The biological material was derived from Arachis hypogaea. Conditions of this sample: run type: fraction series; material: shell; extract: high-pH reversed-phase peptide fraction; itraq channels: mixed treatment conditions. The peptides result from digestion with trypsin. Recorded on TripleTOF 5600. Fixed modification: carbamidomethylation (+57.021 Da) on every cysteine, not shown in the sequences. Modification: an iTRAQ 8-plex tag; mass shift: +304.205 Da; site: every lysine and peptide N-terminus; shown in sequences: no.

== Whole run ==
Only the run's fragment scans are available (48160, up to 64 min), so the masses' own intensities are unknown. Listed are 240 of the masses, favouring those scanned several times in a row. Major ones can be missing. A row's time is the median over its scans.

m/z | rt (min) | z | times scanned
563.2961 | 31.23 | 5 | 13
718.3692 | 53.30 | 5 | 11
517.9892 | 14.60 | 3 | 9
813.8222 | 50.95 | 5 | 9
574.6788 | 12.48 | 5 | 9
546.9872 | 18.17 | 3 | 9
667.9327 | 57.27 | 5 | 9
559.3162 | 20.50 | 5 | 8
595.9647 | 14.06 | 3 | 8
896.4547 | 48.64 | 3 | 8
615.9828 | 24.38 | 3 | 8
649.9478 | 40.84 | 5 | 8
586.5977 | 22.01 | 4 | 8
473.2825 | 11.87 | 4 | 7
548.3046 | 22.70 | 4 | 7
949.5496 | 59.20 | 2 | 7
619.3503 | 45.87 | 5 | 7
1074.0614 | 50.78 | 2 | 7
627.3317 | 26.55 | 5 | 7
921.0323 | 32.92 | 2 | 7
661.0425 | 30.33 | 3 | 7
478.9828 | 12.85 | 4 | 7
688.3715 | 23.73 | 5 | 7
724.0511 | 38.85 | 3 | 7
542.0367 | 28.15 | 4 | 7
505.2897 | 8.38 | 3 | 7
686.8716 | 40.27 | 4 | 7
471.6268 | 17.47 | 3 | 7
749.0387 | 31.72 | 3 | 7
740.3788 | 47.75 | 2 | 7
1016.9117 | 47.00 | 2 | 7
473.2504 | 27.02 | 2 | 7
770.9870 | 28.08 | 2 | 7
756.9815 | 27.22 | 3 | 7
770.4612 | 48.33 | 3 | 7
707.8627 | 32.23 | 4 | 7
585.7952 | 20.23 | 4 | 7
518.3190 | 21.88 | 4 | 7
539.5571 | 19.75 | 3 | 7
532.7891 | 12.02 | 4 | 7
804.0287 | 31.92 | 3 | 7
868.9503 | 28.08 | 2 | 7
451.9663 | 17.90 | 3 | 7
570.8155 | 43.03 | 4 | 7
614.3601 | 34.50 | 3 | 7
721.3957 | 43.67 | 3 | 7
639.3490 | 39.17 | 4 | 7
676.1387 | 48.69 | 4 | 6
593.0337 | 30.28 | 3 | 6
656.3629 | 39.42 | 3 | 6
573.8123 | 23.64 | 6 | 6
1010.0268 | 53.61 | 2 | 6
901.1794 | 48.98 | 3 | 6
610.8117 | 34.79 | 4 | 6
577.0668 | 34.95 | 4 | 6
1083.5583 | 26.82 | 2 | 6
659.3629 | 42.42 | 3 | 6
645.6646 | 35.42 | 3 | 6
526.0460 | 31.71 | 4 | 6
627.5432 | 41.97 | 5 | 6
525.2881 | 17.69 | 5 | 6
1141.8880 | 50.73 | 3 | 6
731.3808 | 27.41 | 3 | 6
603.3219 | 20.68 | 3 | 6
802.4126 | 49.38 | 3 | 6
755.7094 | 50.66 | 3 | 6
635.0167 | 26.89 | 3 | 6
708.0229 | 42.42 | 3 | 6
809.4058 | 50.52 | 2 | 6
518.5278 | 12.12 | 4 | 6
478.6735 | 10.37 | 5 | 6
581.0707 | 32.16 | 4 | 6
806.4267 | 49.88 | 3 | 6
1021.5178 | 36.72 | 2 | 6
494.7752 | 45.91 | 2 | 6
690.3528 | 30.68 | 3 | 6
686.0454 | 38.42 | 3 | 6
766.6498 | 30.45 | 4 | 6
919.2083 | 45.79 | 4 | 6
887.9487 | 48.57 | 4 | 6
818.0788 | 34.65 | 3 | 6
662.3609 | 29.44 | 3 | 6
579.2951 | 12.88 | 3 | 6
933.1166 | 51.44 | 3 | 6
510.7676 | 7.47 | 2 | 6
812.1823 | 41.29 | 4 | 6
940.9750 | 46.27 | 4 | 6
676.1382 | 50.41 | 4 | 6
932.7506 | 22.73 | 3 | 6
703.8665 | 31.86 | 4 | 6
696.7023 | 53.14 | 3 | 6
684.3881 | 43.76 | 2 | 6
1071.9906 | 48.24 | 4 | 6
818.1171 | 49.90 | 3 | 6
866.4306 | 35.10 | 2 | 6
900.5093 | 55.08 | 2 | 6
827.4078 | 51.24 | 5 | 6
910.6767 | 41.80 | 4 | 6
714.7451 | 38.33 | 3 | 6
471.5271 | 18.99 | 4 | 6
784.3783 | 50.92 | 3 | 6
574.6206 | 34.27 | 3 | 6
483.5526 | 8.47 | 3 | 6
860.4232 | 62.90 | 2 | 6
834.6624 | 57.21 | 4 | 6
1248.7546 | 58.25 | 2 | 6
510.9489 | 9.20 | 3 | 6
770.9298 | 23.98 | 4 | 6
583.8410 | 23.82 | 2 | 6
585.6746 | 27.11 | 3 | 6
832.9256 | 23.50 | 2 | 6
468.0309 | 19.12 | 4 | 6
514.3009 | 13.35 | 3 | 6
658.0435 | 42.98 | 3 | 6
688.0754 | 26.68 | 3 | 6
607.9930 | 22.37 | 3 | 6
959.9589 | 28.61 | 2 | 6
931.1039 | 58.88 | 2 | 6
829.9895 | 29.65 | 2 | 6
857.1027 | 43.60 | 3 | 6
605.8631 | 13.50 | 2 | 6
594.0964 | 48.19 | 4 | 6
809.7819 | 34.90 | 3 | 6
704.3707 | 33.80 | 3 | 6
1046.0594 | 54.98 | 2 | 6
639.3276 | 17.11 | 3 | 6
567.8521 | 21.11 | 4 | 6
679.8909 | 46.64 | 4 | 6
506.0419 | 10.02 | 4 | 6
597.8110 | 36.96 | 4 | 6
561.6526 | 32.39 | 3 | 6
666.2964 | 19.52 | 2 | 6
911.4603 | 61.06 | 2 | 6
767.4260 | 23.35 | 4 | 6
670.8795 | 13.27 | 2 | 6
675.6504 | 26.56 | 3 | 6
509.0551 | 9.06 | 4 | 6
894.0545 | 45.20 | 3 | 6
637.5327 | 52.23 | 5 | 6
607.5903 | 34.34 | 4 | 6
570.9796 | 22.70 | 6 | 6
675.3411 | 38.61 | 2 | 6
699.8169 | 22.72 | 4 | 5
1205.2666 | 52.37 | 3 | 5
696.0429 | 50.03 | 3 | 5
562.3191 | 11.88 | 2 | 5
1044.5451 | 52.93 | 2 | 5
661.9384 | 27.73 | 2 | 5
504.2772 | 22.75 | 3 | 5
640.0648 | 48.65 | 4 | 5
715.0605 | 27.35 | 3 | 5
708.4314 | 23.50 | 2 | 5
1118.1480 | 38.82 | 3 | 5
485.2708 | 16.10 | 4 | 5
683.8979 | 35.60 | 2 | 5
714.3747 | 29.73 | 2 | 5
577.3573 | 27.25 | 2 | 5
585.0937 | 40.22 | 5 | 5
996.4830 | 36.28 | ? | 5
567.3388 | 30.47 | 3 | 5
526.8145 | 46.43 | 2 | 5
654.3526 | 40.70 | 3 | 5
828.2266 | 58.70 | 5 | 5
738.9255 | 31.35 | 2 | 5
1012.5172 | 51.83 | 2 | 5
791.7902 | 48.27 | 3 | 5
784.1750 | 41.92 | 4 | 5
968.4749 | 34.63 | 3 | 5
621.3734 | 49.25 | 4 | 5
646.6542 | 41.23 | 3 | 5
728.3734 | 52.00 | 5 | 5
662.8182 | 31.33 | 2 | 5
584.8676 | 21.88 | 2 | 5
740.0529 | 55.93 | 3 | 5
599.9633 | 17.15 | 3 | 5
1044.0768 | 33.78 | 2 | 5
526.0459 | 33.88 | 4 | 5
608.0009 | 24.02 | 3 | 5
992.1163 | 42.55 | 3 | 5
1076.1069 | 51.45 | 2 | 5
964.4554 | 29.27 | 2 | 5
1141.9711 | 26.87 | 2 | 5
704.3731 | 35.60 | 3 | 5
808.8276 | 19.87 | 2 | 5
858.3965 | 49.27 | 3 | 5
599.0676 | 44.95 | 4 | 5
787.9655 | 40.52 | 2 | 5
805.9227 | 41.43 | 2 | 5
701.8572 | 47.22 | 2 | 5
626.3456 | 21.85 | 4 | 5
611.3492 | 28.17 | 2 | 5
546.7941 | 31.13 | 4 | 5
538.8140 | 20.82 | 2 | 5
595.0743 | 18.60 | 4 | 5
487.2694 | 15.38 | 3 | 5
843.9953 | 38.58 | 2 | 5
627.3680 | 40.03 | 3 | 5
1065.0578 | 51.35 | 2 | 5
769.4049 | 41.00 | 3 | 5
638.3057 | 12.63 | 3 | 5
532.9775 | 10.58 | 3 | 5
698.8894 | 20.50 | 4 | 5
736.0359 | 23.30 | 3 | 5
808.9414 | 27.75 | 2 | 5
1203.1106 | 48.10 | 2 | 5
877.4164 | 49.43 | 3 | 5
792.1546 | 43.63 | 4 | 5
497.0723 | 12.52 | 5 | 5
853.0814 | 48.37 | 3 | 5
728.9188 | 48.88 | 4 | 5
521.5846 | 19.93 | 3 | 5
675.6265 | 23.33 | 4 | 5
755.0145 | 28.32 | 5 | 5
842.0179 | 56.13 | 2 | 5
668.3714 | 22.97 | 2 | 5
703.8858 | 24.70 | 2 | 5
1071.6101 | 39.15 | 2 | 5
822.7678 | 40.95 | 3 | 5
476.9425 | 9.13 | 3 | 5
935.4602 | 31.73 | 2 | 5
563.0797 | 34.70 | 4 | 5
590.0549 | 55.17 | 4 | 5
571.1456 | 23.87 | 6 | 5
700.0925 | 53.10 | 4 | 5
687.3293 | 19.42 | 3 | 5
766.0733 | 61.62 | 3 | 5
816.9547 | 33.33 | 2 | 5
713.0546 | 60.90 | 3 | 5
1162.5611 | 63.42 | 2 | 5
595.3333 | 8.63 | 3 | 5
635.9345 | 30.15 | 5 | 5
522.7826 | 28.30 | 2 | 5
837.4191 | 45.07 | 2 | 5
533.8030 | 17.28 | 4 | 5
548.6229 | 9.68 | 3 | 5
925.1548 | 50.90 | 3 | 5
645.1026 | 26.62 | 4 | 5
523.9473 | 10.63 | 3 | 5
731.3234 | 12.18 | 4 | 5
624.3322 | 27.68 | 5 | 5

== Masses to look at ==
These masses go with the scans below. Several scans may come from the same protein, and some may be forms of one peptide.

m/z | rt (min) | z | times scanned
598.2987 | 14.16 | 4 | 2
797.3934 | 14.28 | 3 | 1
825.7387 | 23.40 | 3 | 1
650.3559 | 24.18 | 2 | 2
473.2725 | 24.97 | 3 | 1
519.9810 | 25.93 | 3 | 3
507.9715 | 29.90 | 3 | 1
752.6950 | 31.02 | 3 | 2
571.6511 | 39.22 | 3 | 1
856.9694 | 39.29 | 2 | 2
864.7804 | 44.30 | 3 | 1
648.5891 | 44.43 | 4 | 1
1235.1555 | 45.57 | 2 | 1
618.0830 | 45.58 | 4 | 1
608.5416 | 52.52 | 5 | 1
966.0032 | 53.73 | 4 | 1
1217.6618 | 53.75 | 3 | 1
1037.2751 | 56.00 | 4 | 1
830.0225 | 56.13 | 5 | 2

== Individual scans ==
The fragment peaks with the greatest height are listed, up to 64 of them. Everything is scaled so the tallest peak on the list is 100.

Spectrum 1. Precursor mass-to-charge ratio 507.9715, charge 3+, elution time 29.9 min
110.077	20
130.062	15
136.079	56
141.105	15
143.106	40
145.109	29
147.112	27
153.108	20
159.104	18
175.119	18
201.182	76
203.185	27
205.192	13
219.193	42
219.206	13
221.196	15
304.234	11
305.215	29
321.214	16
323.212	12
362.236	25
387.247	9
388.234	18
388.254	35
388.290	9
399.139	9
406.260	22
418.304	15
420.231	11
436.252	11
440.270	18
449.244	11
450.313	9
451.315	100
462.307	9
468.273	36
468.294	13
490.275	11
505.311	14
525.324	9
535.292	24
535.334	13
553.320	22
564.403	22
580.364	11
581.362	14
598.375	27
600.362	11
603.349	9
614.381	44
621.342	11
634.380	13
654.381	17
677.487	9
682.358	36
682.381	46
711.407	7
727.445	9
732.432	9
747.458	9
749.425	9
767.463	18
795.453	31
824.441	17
Candidate: TFELLYK - very strong
Interpreted peaks: [(406.260, "b1"), (451.315, "y1"), (525.324, "a2"), (553.320, "b2"), (614.381, "y2"), (654.381, "a3"), (682.381, "b3"), (767.463, "a4"), (795.453, "b4")]

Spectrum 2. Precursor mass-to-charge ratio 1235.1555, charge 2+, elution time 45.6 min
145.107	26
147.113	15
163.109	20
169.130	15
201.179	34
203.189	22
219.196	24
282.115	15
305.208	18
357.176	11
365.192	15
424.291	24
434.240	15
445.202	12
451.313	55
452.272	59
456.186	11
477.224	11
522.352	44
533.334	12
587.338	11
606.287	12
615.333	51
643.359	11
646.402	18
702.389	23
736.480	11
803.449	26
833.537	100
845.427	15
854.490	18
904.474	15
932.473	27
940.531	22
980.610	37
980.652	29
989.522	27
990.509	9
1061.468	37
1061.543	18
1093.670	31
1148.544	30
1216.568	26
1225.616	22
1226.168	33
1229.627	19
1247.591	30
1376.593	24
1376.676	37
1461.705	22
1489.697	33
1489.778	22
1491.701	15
Candidate: FYSTEESVELFPTLAK - very strong
Interpreted peaks: [(305.208, "whole tag"), (424.291, "a1"), (451.313, "y1"), (452.272, "b1"), (522.352, "y2"), (587.338, "a2"), (615.333, "b2"), (702.389, "b3"), (736.480, "y4"), (833.537, "y5"), (932.473, "b5"), (980.610, "y6"), (1093.670, "y7"), (1148.544, "b7"), (1226.168, "precursor-H2O++"), (1247.591, "b8"), (1376.676, "b9")]

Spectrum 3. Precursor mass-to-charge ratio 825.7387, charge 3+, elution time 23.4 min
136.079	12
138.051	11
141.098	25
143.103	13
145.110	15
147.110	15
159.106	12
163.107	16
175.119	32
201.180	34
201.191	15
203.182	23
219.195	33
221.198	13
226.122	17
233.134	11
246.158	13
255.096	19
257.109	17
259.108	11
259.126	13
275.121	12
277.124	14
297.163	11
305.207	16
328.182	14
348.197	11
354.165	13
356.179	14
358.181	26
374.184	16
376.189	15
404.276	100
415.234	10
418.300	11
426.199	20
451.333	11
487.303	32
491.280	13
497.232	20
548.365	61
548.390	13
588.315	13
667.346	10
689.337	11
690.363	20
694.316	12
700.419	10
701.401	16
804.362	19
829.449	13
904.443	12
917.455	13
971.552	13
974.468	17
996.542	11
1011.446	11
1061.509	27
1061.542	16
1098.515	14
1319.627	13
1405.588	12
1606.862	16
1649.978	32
Candidate: VPQAEAAVNDDSGIDSDLQAR - strong
Interpreted peaks: [(175.119, "y1"), (246.158, "y2"), (404.276, "b1"), (487.303, "y4"), (497.232, "int(PQAEA)"), (694.316, "y13-H2O++"), (700.419, "b4"), (829.449, "b5"), (917.455, "y8"), (971.552, "b7"), (974.468, "y9"), (1061.509, "y10"), (1405.588, "y13")]

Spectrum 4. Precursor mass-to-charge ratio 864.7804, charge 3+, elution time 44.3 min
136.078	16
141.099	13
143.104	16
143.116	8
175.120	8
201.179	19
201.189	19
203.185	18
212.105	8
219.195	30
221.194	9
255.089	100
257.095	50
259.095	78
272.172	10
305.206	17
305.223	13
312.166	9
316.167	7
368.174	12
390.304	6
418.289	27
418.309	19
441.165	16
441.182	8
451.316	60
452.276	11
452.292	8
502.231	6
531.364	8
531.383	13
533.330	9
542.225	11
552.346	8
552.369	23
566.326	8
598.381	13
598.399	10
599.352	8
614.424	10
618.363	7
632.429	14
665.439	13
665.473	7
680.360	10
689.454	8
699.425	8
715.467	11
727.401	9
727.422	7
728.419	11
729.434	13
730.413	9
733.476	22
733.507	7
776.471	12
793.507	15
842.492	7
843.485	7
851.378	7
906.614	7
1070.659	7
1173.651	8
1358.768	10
Candidate: LLTTPNNDFDADQLMFK with an M+1 precursor - strong; else LLTTPNNDFDADQ(deam)LMFK - very weak
The extra dalton could be deamidation or an isotope peak.
Interpreted peaks for the leading candidate: [(390.304, "a1"), (418.289, "b1"), (451.316, "y1"), (531.383, "b2"), (598.381, "y2"), (614.424, "b3-H2O"), (632.429, "b3"), (715.467, "b4-H2O"), (729.434, "y3"), (733.476, "b4"), (1173.651, "b8")]

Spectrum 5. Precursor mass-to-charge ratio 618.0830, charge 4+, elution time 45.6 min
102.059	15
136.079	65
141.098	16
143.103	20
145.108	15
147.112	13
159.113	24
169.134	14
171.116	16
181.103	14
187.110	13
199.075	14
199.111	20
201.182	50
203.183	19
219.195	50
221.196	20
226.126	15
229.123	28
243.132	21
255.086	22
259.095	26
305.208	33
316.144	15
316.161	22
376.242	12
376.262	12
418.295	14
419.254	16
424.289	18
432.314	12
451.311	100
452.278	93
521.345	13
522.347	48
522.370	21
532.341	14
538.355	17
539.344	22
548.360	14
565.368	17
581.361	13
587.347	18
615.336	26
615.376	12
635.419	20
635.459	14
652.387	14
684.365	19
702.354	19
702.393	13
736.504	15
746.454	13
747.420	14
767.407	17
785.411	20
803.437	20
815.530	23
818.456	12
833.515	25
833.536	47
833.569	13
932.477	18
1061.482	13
The same neutral mass as scan 2, at another charge and at about the same time. Shared peaks include that scan's b1, b2, b5, y1, y2 and y5.
Candidate: FYSTEESVELFPTLAK - strong
Interpreted peaks: [(305.208, "whole tag"), (424.289, "a1"), (451.311, "y1"), (452.278, "b1"), (522.347, "y2"), (587.347, "a2"), (615.336, "b2"), (652.387, "y9-H2O++"), (684.365, "b3-H2O"), (785.411, "b4-H2O"), (803.437, "b4"), (815.530, "y5-H2O"), (833.536, "y5"), (932.477, "b5"), (1061.482, "b6")]

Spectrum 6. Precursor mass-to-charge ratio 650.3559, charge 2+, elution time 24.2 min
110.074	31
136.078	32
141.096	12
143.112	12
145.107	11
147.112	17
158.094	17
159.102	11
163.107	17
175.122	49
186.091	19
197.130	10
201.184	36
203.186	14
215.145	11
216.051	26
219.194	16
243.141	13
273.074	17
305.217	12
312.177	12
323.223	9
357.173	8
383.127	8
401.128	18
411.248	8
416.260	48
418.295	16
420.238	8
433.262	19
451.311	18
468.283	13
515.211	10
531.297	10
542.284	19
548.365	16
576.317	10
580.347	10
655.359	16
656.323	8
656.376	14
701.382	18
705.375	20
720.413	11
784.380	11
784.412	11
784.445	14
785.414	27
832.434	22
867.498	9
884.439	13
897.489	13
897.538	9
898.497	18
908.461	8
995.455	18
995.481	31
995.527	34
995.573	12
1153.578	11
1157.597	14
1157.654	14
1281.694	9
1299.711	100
Candidate: YMGIDALGR - strong
Interpreted peaks: [(136.078, "imm. Y"), (158.094, "y1-NH3"), (416.260, "y4"), (468.283, "b1"), (531.297, "y5"), (701.382, "y7"), (832.434, "y8"), (884.439, "b5")]

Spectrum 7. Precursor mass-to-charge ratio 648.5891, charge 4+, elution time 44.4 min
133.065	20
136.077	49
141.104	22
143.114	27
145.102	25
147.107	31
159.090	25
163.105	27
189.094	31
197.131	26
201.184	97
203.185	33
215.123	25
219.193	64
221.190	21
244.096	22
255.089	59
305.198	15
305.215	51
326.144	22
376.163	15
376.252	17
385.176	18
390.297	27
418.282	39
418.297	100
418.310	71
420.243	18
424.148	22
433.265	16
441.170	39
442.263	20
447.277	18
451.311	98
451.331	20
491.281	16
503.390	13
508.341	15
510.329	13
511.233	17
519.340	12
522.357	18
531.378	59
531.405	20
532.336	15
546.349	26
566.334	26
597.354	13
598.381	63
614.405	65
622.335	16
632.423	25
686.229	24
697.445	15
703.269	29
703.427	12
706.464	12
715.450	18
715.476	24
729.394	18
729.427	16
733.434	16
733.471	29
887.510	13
Candidate: LLTTPNNDFDADQLMFK - strong
Interpreted peaks: [(326.144, "int(PNN)"), (390.297, "a1"), (418.297, "b1"), (441.170, "int(PNND)"), (451.311, "y1"), (503.390, "a2"), (531.378, "b2"), (598.381, "y2"), (614.405, "b3-H2O"), (632.423, "b3"), (715.450, "b4-H2O"), (729.427, "y3"), (733.471, "b4")]

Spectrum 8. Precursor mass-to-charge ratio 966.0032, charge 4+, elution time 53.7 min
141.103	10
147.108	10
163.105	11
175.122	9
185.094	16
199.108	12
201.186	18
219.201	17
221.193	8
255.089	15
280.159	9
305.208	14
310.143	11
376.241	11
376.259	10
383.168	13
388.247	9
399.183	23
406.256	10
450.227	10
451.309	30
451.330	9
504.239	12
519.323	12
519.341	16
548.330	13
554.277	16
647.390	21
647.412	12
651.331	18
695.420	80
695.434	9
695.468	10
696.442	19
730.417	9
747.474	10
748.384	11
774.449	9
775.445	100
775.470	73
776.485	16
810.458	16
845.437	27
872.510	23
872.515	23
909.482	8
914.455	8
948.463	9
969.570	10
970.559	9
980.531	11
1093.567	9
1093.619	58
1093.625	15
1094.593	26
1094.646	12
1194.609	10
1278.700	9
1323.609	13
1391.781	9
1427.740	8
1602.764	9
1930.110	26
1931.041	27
Candidate: TIQQPPPPDLLDFSDEPTVTSALPSVDPFK with an M+1 precursor - strong
Interpreted peaks: [(406.256, "b1"), (519.341, "b2"), (647.412, "b3"), (651.331, "int(PPDLLD)"), (695.434, "y3"), (696.442, "y3 iso1"), (774.449, "y12-NH3++"), (775.470, "b4"), (810.458, "y4"), (872.515, "b5"), (969.570, "b6"), (1093.619, "y7"), (1278.700, "b9"), (1391.781, "b10")]

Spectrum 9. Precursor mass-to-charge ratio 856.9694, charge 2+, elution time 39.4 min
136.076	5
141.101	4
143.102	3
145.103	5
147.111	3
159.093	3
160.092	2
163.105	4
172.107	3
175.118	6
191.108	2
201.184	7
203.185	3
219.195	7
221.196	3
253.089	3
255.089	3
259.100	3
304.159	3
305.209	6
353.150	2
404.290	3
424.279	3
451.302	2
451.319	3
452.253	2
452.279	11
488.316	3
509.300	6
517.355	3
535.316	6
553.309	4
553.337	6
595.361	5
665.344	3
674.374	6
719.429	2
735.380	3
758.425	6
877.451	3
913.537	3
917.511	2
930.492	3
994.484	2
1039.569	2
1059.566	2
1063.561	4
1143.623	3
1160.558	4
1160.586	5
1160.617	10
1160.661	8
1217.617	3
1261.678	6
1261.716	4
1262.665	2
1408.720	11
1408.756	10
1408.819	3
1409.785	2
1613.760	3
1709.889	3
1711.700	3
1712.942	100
Candidate: FTPFIEGETVIR - very strong
Interpreted peaks: [(175.118, "y1"), (305.209, "whole tag"), (424.279, "a1"), (452.279, "b1"), (488.316, "y4"), (535.316, "b2-H2O"), (553.337, "b2"), (674.374, "y6"), (1039.569, "b6"), (1063.561, "y9"), (1143.623, "y10-NH3"), (1160.617, "y10"), (1261.678, "y11"), (1712.942, "precursor")]

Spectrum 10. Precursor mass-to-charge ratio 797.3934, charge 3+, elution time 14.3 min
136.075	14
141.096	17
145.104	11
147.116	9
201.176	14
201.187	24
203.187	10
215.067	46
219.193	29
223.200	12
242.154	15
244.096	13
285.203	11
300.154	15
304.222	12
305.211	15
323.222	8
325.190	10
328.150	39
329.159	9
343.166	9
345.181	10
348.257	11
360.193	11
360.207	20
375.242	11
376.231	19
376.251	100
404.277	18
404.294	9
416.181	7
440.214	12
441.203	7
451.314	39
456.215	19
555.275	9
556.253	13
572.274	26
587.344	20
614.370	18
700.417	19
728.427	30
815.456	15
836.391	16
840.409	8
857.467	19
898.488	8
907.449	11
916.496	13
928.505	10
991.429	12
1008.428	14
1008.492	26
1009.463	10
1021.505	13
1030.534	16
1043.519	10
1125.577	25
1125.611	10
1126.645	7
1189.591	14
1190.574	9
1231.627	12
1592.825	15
Candidate: APNLDTNETSDAENYK - very strong
Interpreted peaks: [(136.075, "imm. Y"), (305.211, "whole tag"), (348.257, "a1"), (376.251, "b1"), (440.214, "int(PNLD)"), (451.314, "y1"), (587.344, "b3"), (614.370, "y2"), (700.417, "b4"), (728.427, "y3"), (815.456, "b5"), (857.467, "y4"), (898.488, "b6-H2O"), (916.496, "b6"), (928.505, "y5"), (1030.534, "b7"), (1043.519, "y6"), (1231.627, "y8")]

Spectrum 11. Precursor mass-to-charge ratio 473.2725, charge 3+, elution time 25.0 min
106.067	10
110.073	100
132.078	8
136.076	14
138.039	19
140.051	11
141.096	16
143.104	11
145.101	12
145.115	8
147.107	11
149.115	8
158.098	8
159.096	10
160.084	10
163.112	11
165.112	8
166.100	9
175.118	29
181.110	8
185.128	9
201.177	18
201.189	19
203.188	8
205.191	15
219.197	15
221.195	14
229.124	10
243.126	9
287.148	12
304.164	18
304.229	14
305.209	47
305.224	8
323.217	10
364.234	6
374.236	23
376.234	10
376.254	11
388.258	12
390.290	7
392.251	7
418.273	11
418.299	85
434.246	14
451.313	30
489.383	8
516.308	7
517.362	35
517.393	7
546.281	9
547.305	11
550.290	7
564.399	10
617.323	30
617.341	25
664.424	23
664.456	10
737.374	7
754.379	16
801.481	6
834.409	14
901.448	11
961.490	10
Candidate: LVFHALEER - very strong
Interpreted peaks: [(110.073, "imm. H"), (175.118, "y1"), (304.164, "y2"), (305.209, "whole tag"), (392.251, "b4-H2O++"), (418.299, "b1"), (517.362, "b2"), (546.281, "y4"), (617.323, "y5"), (664.424, "b3"), (754.379, "y6"), (801.481, "b4"), (901.448, "y7")]

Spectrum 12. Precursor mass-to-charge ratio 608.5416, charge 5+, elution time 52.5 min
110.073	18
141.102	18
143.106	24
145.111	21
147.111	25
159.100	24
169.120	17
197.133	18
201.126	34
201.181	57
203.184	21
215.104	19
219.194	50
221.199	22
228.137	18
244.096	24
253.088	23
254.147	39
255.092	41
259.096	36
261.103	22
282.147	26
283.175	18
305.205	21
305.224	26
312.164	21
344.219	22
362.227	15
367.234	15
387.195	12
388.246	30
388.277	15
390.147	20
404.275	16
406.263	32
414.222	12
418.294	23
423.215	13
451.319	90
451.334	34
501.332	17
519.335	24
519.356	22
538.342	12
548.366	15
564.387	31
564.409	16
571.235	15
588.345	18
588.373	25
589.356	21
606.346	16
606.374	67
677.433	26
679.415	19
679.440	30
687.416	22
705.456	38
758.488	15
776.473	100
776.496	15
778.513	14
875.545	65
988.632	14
Candidate: TLSVAVINESGDINTITEVVDLK - very strong
Interpreted peaks: [(406.263, "b1"), (451.319, "y1"), (501.332, "b2-H2O"), (519.335, "b2"), (564.409, "y2"), (588.373, "b3-H2O"), (606.374, "b3"), (679.440, "y3"), (705.456, "b4"), (776.473, "b5"), (778.513, "y4"), (875.545, "b6"), (988.632, "b7")]

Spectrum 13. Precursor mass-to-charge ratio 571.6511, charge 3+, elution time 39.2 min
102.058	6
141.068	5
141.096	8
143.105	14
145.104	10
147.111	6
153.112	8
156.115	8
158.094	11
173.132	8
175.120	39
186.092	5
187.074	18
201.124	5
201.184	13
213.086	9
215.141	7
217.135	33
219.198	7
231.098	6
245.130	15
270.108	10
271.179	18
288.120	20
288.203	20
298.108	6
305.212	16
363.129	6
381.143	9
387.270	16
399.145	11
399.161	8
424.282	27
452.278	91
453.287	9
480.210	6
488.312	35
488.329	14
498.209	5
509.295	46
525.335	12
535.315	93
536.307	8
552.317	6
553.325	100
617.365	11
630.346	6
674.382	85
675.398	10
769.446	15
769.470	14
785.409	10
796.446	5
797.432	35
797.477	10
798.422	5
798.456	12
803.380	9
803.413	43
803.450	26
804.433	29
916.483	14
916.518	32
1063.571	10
The same neutral mass as scan 9, in a different charge state and at about the same time. The peaks in common include scan 9's b1, b2, y1, y4, y6 and y9.
Candidate: FTPFIEGETVIR - very strong
Interpreted peaks: [(158.094, "y1-NH3"), (175.120, "y1"), (201.124, "int(TV)"), (213.086, "int(ET-H2O)"), (217.135, "int(PF-CO)"), (231.098, "int(ET)"), (245.130, "int(PF)"), (270.108, "int(GET-H2O)"), (271.179, "y2-NH3"), (288.120, "int(GET)"), (288.203, "y2"), (305.212, "whole tag"), (387.270, "y3"), (424.282, "a1"), (452.278, "b1"), (488.312, "y4"), (525.335, "a2"), (535.315, "b2-H2O"), (553.325, "b2"), (617.365, "y5"), (674.382, "y6"), (785.409, "y7-H2O"), (803.413, "y7"), (916.518, "y8"), (1063.571, "y9")]

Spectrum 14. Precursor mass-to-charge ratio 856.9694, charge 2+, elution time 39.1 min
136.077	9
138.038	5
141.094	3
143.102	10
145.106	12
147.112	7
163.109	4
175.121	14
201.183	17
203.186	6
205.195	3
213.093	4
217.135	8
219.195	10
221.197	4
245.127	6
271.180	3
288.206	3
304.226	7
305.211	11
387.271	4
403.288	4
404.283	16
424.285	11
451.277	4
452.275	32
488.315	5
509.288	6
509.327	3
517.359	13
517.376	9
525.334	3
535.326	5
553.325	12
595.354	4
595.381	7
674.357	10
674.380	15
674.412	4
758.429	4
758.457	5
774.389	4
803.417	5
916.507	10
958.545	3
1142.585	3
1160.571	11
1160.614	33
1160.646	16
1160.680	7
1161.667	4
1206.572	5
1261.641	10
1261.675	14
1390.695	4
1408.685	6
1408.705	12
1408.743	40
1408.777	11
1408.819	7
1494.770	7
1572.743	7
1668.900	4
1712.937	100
The same precursor as scan 9 and at about the same time. Recurring here: scan 9's b1, b2, y1, y4, y6 and y11.
Candidate: FTPFIEGETVIR - very strong
Interpreted peaks: [(175.121, "y1"), (271.180, "y2-NH3"), (288.206, "y2"), (305.211, "whole tag"), (387.271, "y3"), (424.285, "a1"), (452.275, "b1"), (488.315, "y4"), (525.334, "a2"), (535.326, "b2-H2O"), (553.325, "b2"), (674.380, "y6"), (803.417, "y7"), (916.507, "y8"), (1160.646, "y10"), (1261.675, "y11"), (1712.937, "precursor")]

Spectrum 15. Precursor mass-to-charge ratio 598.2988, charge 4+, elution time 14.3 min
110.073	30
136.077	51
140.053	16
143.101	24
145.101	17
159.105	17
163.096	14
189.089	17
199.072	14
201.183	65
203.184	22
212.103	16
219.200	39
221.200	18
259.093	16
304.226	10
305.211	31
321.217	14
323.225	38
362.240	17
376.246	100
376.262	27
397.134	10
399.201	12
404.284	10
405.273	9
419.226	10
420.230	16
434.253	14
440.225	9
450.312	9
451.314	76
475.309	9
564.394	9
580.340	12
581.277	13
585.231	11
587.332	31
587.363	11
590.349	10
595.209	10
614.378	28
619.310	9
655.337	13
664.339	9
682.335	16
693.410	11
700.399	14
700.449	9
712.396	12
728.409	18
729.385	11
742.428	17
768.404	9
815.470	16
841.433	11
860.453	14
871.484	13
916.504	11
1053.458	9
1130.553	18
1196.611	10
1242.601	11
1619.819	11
The same neutral mass as scan 10, at another charge and at about the same time. The peaks in common include that scan's b1, b3, b6, y1 and y2.
Candidate: APNLDTNETSDAENYK - strong
Interpreted peaks: [(136.077, "imm. Y"), (305.211, "whole tag"), (376.246, "b1"), (420.230, "y4-H2O++"), (451.314, "y1"), (587.332, "b3"), (614.378, "y2"), (728.409, "y3"), (916.504, "b6"), (1130.553, "y7"), (1242.601, "b9-H2O")]

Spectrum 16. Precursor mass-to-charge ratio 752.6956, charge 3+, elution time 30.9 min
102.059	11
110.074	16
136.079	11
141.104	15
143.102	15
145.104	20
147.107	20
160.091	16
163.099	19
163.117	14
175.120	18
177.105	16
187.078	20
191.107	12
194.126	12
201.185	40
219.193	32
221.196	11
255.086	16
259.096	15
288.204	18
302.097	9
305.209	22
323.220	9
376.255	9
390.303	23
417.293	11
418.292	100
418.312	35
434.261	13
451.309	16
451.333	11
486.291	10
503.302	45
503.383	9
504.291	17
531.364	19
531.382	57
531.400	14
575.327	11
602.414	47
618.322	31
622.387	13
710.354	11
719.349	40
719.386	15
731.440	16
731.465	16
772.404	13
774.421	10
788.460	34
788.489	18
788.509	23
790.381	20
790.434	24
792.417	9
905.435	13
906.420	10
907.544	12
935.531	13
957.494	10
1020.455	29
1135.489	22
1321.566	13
Candidate: LIAEGFGEDDDATDSQLR - very strong
Interpreted peaks: [(175.120, "y1"), (288.204, "y2"), (302.097, "int(GED)"), (390.303, "a1"), (418.292, "b1"), (503.302, "y4"), (503.383, "a2"), (531.382, "b2"), (602.414, "b3"), (618.322, "y5"), (731.465, "b4"), (772.404, "y7-H2O"), (788.489, "b5"), (905.435, "y8"), (1020.455, "y9"), (1135.489, "y10"), (1321.566, "y12")]

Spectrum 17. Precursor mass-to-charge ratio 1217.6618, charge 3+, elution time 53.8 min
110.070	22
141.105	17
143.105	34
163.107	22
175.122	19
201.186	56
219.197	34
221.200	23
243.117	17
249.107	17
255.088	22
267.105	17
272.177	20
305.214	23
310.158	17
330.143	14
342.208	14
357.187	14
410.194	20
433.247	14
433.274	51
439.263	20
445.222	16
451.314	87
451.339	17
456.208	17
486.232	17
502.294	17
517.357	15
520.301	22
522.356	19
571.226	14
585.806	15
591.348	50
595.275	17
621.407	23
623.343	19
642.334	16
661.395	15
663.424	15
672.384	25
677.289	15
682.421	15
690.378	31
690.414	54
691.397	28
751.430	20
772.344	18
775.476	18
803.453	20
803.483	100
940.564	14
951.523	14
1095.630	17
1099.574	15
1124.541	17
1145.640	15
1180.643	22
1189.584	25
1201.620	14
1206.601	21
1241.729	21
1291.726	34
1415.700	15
Candidate: QSAVIPLLDLAQQQHGGWLPVSAMNAVAK - strong
Interpreted peaks: [(110.070, "imm. H"), (305.214, "whole tag"), (433.274, "b1"), (451.314, "y1"), (502.294, "b2-H2O"), (520.301, "b2"), (522.356, "y2"), (591.348, "b3"), (690.414, "b4"), (803.483, "b5"), (1095.630, "y8"), (1180.643, "b19++"), (1241.729, "b9"), (1291.726, "y10")]

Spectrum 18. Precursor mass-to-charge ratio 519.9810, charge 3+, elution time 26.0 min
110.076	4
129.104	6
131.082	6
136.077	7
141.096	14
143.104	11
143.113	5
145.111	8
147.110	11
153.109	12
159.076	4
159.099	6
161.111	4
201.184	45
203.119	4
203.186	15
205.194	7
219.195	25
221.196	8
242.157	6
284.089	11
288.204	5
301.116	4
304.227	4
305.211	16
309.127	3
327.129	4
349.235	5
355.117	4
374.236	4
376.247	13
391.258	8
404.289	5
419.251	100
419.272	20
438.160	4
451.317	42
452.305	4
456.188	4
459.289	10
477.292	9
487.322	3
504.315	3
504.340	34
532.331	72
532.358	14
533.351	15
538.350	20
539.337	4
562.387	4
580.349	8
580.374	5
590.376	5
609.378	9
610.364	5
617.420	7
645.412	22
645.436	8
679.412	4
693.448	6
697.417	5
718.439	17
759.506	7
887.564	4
Candidate: ATLQFLEK - very strong
Interpreted peaks: [(305.211, "whole tag"), (376.247, "b1"), (451.317, "y1"), (459.289, "b2-H2O"), (477.292, "b2"), (532.331, "y6-H2O++"), (562.387, "a3"), (580.349, "y2"), (590.376, "b3"), (693.448, "y3"), (718.439, "b4")]

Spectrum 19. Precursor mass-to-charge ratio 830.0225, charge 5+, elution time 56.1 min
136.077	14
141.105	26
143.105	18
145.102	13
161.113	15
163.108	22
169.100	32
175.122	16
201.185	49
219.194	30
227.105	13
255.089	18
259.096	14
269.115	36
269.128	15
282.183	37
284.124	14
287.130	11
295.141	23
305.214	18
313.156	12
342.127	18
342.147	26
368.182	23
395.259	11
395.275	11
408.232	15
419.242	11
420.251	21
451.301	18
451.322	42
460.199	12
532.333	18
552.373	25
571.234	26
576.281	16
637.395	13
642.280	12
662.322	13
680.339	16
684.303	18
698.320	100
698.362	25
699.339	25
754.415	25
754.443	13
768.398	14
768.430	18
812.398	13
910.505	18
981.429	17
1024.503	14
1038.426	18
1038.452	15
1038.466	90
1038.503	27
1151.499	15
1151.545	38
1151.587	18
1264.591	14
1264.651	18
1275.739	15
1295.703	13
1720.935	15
Candidate: DYDPADGIIFFIAPEDTQIPAGSIGGGTLGVSDTK - strong
Interpreted peaks: [(136.077, "imm. Y"), (284.124, "int(DPA)"), (342.127, "int(PED)"), (451.322, "y1"), (552.373, "y2"), (571.234, "int(PEDTQ)"), (698.320, "b3"), (754.415, "y4"), (768.430, "y14-NH3++"), (910.505, "y6"), (981.429, "b6"), (1038.466, "b7"), (1151.545, "b8"), (1264.651, "b9"), (1295.703, "y11"), (1720.935, "y16")]

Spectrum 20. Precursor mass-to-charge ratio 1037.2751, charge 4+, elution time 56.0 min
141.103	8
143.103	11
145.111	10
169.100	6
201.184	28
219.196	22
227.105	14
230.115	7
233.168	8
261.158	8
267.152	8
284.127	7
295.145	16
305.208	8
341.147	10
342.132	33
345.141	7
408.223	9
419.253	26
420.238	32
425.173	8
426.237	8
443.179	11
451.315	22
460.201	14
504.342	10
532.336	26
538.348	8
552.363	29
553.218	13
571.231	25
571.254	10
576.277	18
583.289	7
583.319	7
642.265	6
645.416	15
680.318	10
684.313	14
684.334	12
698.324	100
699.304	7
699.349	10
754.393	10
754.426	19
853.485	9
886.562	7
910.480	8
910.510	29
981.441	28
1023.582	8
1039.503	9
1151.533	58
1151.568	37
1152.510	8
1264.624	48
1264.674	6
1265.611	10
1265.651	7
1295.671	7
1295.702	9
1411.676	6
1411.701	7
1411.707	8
Same neutral mass as scan 19, at another charge and at about the same time. Shared peaks include scan 19's b6, b8, b9, y1, y2, y4, y6 and y11.
Candidate: DYDPADGIIFFIAPEDTQIPAGSIGGGTLGVSDTK - strong
Interpreted peaks: [(305.208, "whole tag"), (345.141, "int(DTQ)"), (408.223, "int(IFF)"), (420.238, "b1"), (451.315, "y1"), (552.363, "y2"), (571.231, "int(PEDTQ)"), (583.289, "b2"), (680.318, "b3-H2O"), (684.313, "int(PEDTQI)"), (698.324, "b3"), (754.426, "y4"), (853.485, "y5"), (910.510, "y6"), (981.441, "b6"), (1023.582, "y7"), (1151.533, "b8"), (1264.624, "b9"), (1295.702, "y11"), (1411.707, "b10")]

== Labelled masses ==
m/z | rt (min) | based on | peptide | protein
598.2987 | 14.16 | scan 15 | APNLDTNETSDAENYK | biotin synthase (A0A444XR09)
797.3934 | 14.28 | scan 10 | APNLDTNETSDAENYK | biotin synthase (A0A444XR09)
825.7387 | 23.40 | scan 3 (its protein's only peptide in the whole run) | VPQAEAAVNDDSGIDSDLQAR | Vacuolar protein sorting-associated protein (A0A445DWD8) (rests on one peptide)
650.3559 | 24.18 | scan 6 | YMGIDALGR | AP-4 complex subunit epsilon (A0A444WV44)
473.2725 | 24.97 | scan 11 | LVFHALEER | Glycerol-3-phosphate dehydrogenase (A0A445AH56)
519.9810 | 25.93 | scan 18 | ATLQFLEK | T-complex protein 1 subunit zeta (A0A445D9Y2)
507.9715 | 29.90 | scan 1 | TFELLYK | AP-4 complex subunit epsilon (A0A444WV44)
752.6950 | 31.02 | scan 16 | LIAEGFGEDDDATDSQLR | AP-4 complex subunit epsilon (A0A444WV44)
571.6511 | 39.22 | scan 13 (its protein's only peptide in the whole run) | FTPFIEGETVIR | Uncharacterized protein (A0A445EVJ7) (rests on one peptide)
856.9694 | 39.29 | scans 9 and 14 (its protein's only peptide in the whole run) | FTPFIEGETVIR | Uncharacterized protein (A0A445EVJ7) (rests on one peptide)
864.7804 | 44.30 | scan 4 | LLTTPNNDFDADQLMFK with an M+1 precursor | biotin synthase (A0A444XR09)
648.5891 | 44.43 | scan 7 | LLTTPNNDFDADQLMFK | biotin synthase (A0A444XR09)
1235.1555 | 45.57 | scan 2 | FYSTEESVELFPTLAK | Glycerol-3-phosphate dehydrogenase (A0A445AH56)
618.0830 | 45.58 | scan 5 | FYSTEESVELFPTLAK | Glycerol-3-phosphate dehydrogenase (A0A445AH56)
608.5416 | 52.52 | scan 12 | TLSVAVINESGDINTITEVVDLK | Legume lectin domain-containing protein (A0A445BCS5)
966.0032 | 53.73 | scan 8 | TIQQPPPPDLLDFSDEPTVTSALPSVDPFK with an M+1 precursor | AP-4 complex subunit epsilon (A0A444WV44)
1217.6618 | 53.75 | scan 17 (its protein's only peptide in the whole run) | QSAVIPLLDLAQQQHGGWLPVSAMNAVAK | Large ribosomal subunit protein uL30 N-terminal eukaryotes domain-containing protein (A0A445BU40) (rests on one peptide)
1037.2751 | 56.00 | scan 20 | DYDPADGIIFFIAPEDTQIPAGSIGGGTLGVSDTK | Legume lectin domain-containing protein (A0A445BCS5)
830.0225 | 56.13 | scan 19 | DYDPADGIIFFIAPEDTQIPAGSIGGGTLGVSDTK | Legume lectin domain-containing protein (A0A445BCS5)

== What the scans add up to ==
- Scans 1, 6, 8 and 16: 4 peptides of AP-4 complex subunit epsilon (Ahy_Scaffold1g107287, A0A444WV44). These scans cover residues 343-351, 382-388, 462-479 and 841-870 of its 973 residues.
- Scans 2, 5 and 11: 2 peptides of Glycerol-3-phosphate dehydrogenase (Ahy_B02g059705, A0A445AH56). These scans cover residues 143-151 and 201-216 of its 632 residues.
- Scans 4, 7, 10 and 15: 2 peptides of biotin synthase (Ahy_B09g098351, A0A444XR09). These scans cover residues 334-350 and 358-373 of its 380 residues.
- Scans 12, 19 and 20: 2 peptides of Legume lectin domain-containing protein (Ahy_A09g041435, A0A445BCS5). These scans cover residues 101-135 and 484-506 of its 558 residues.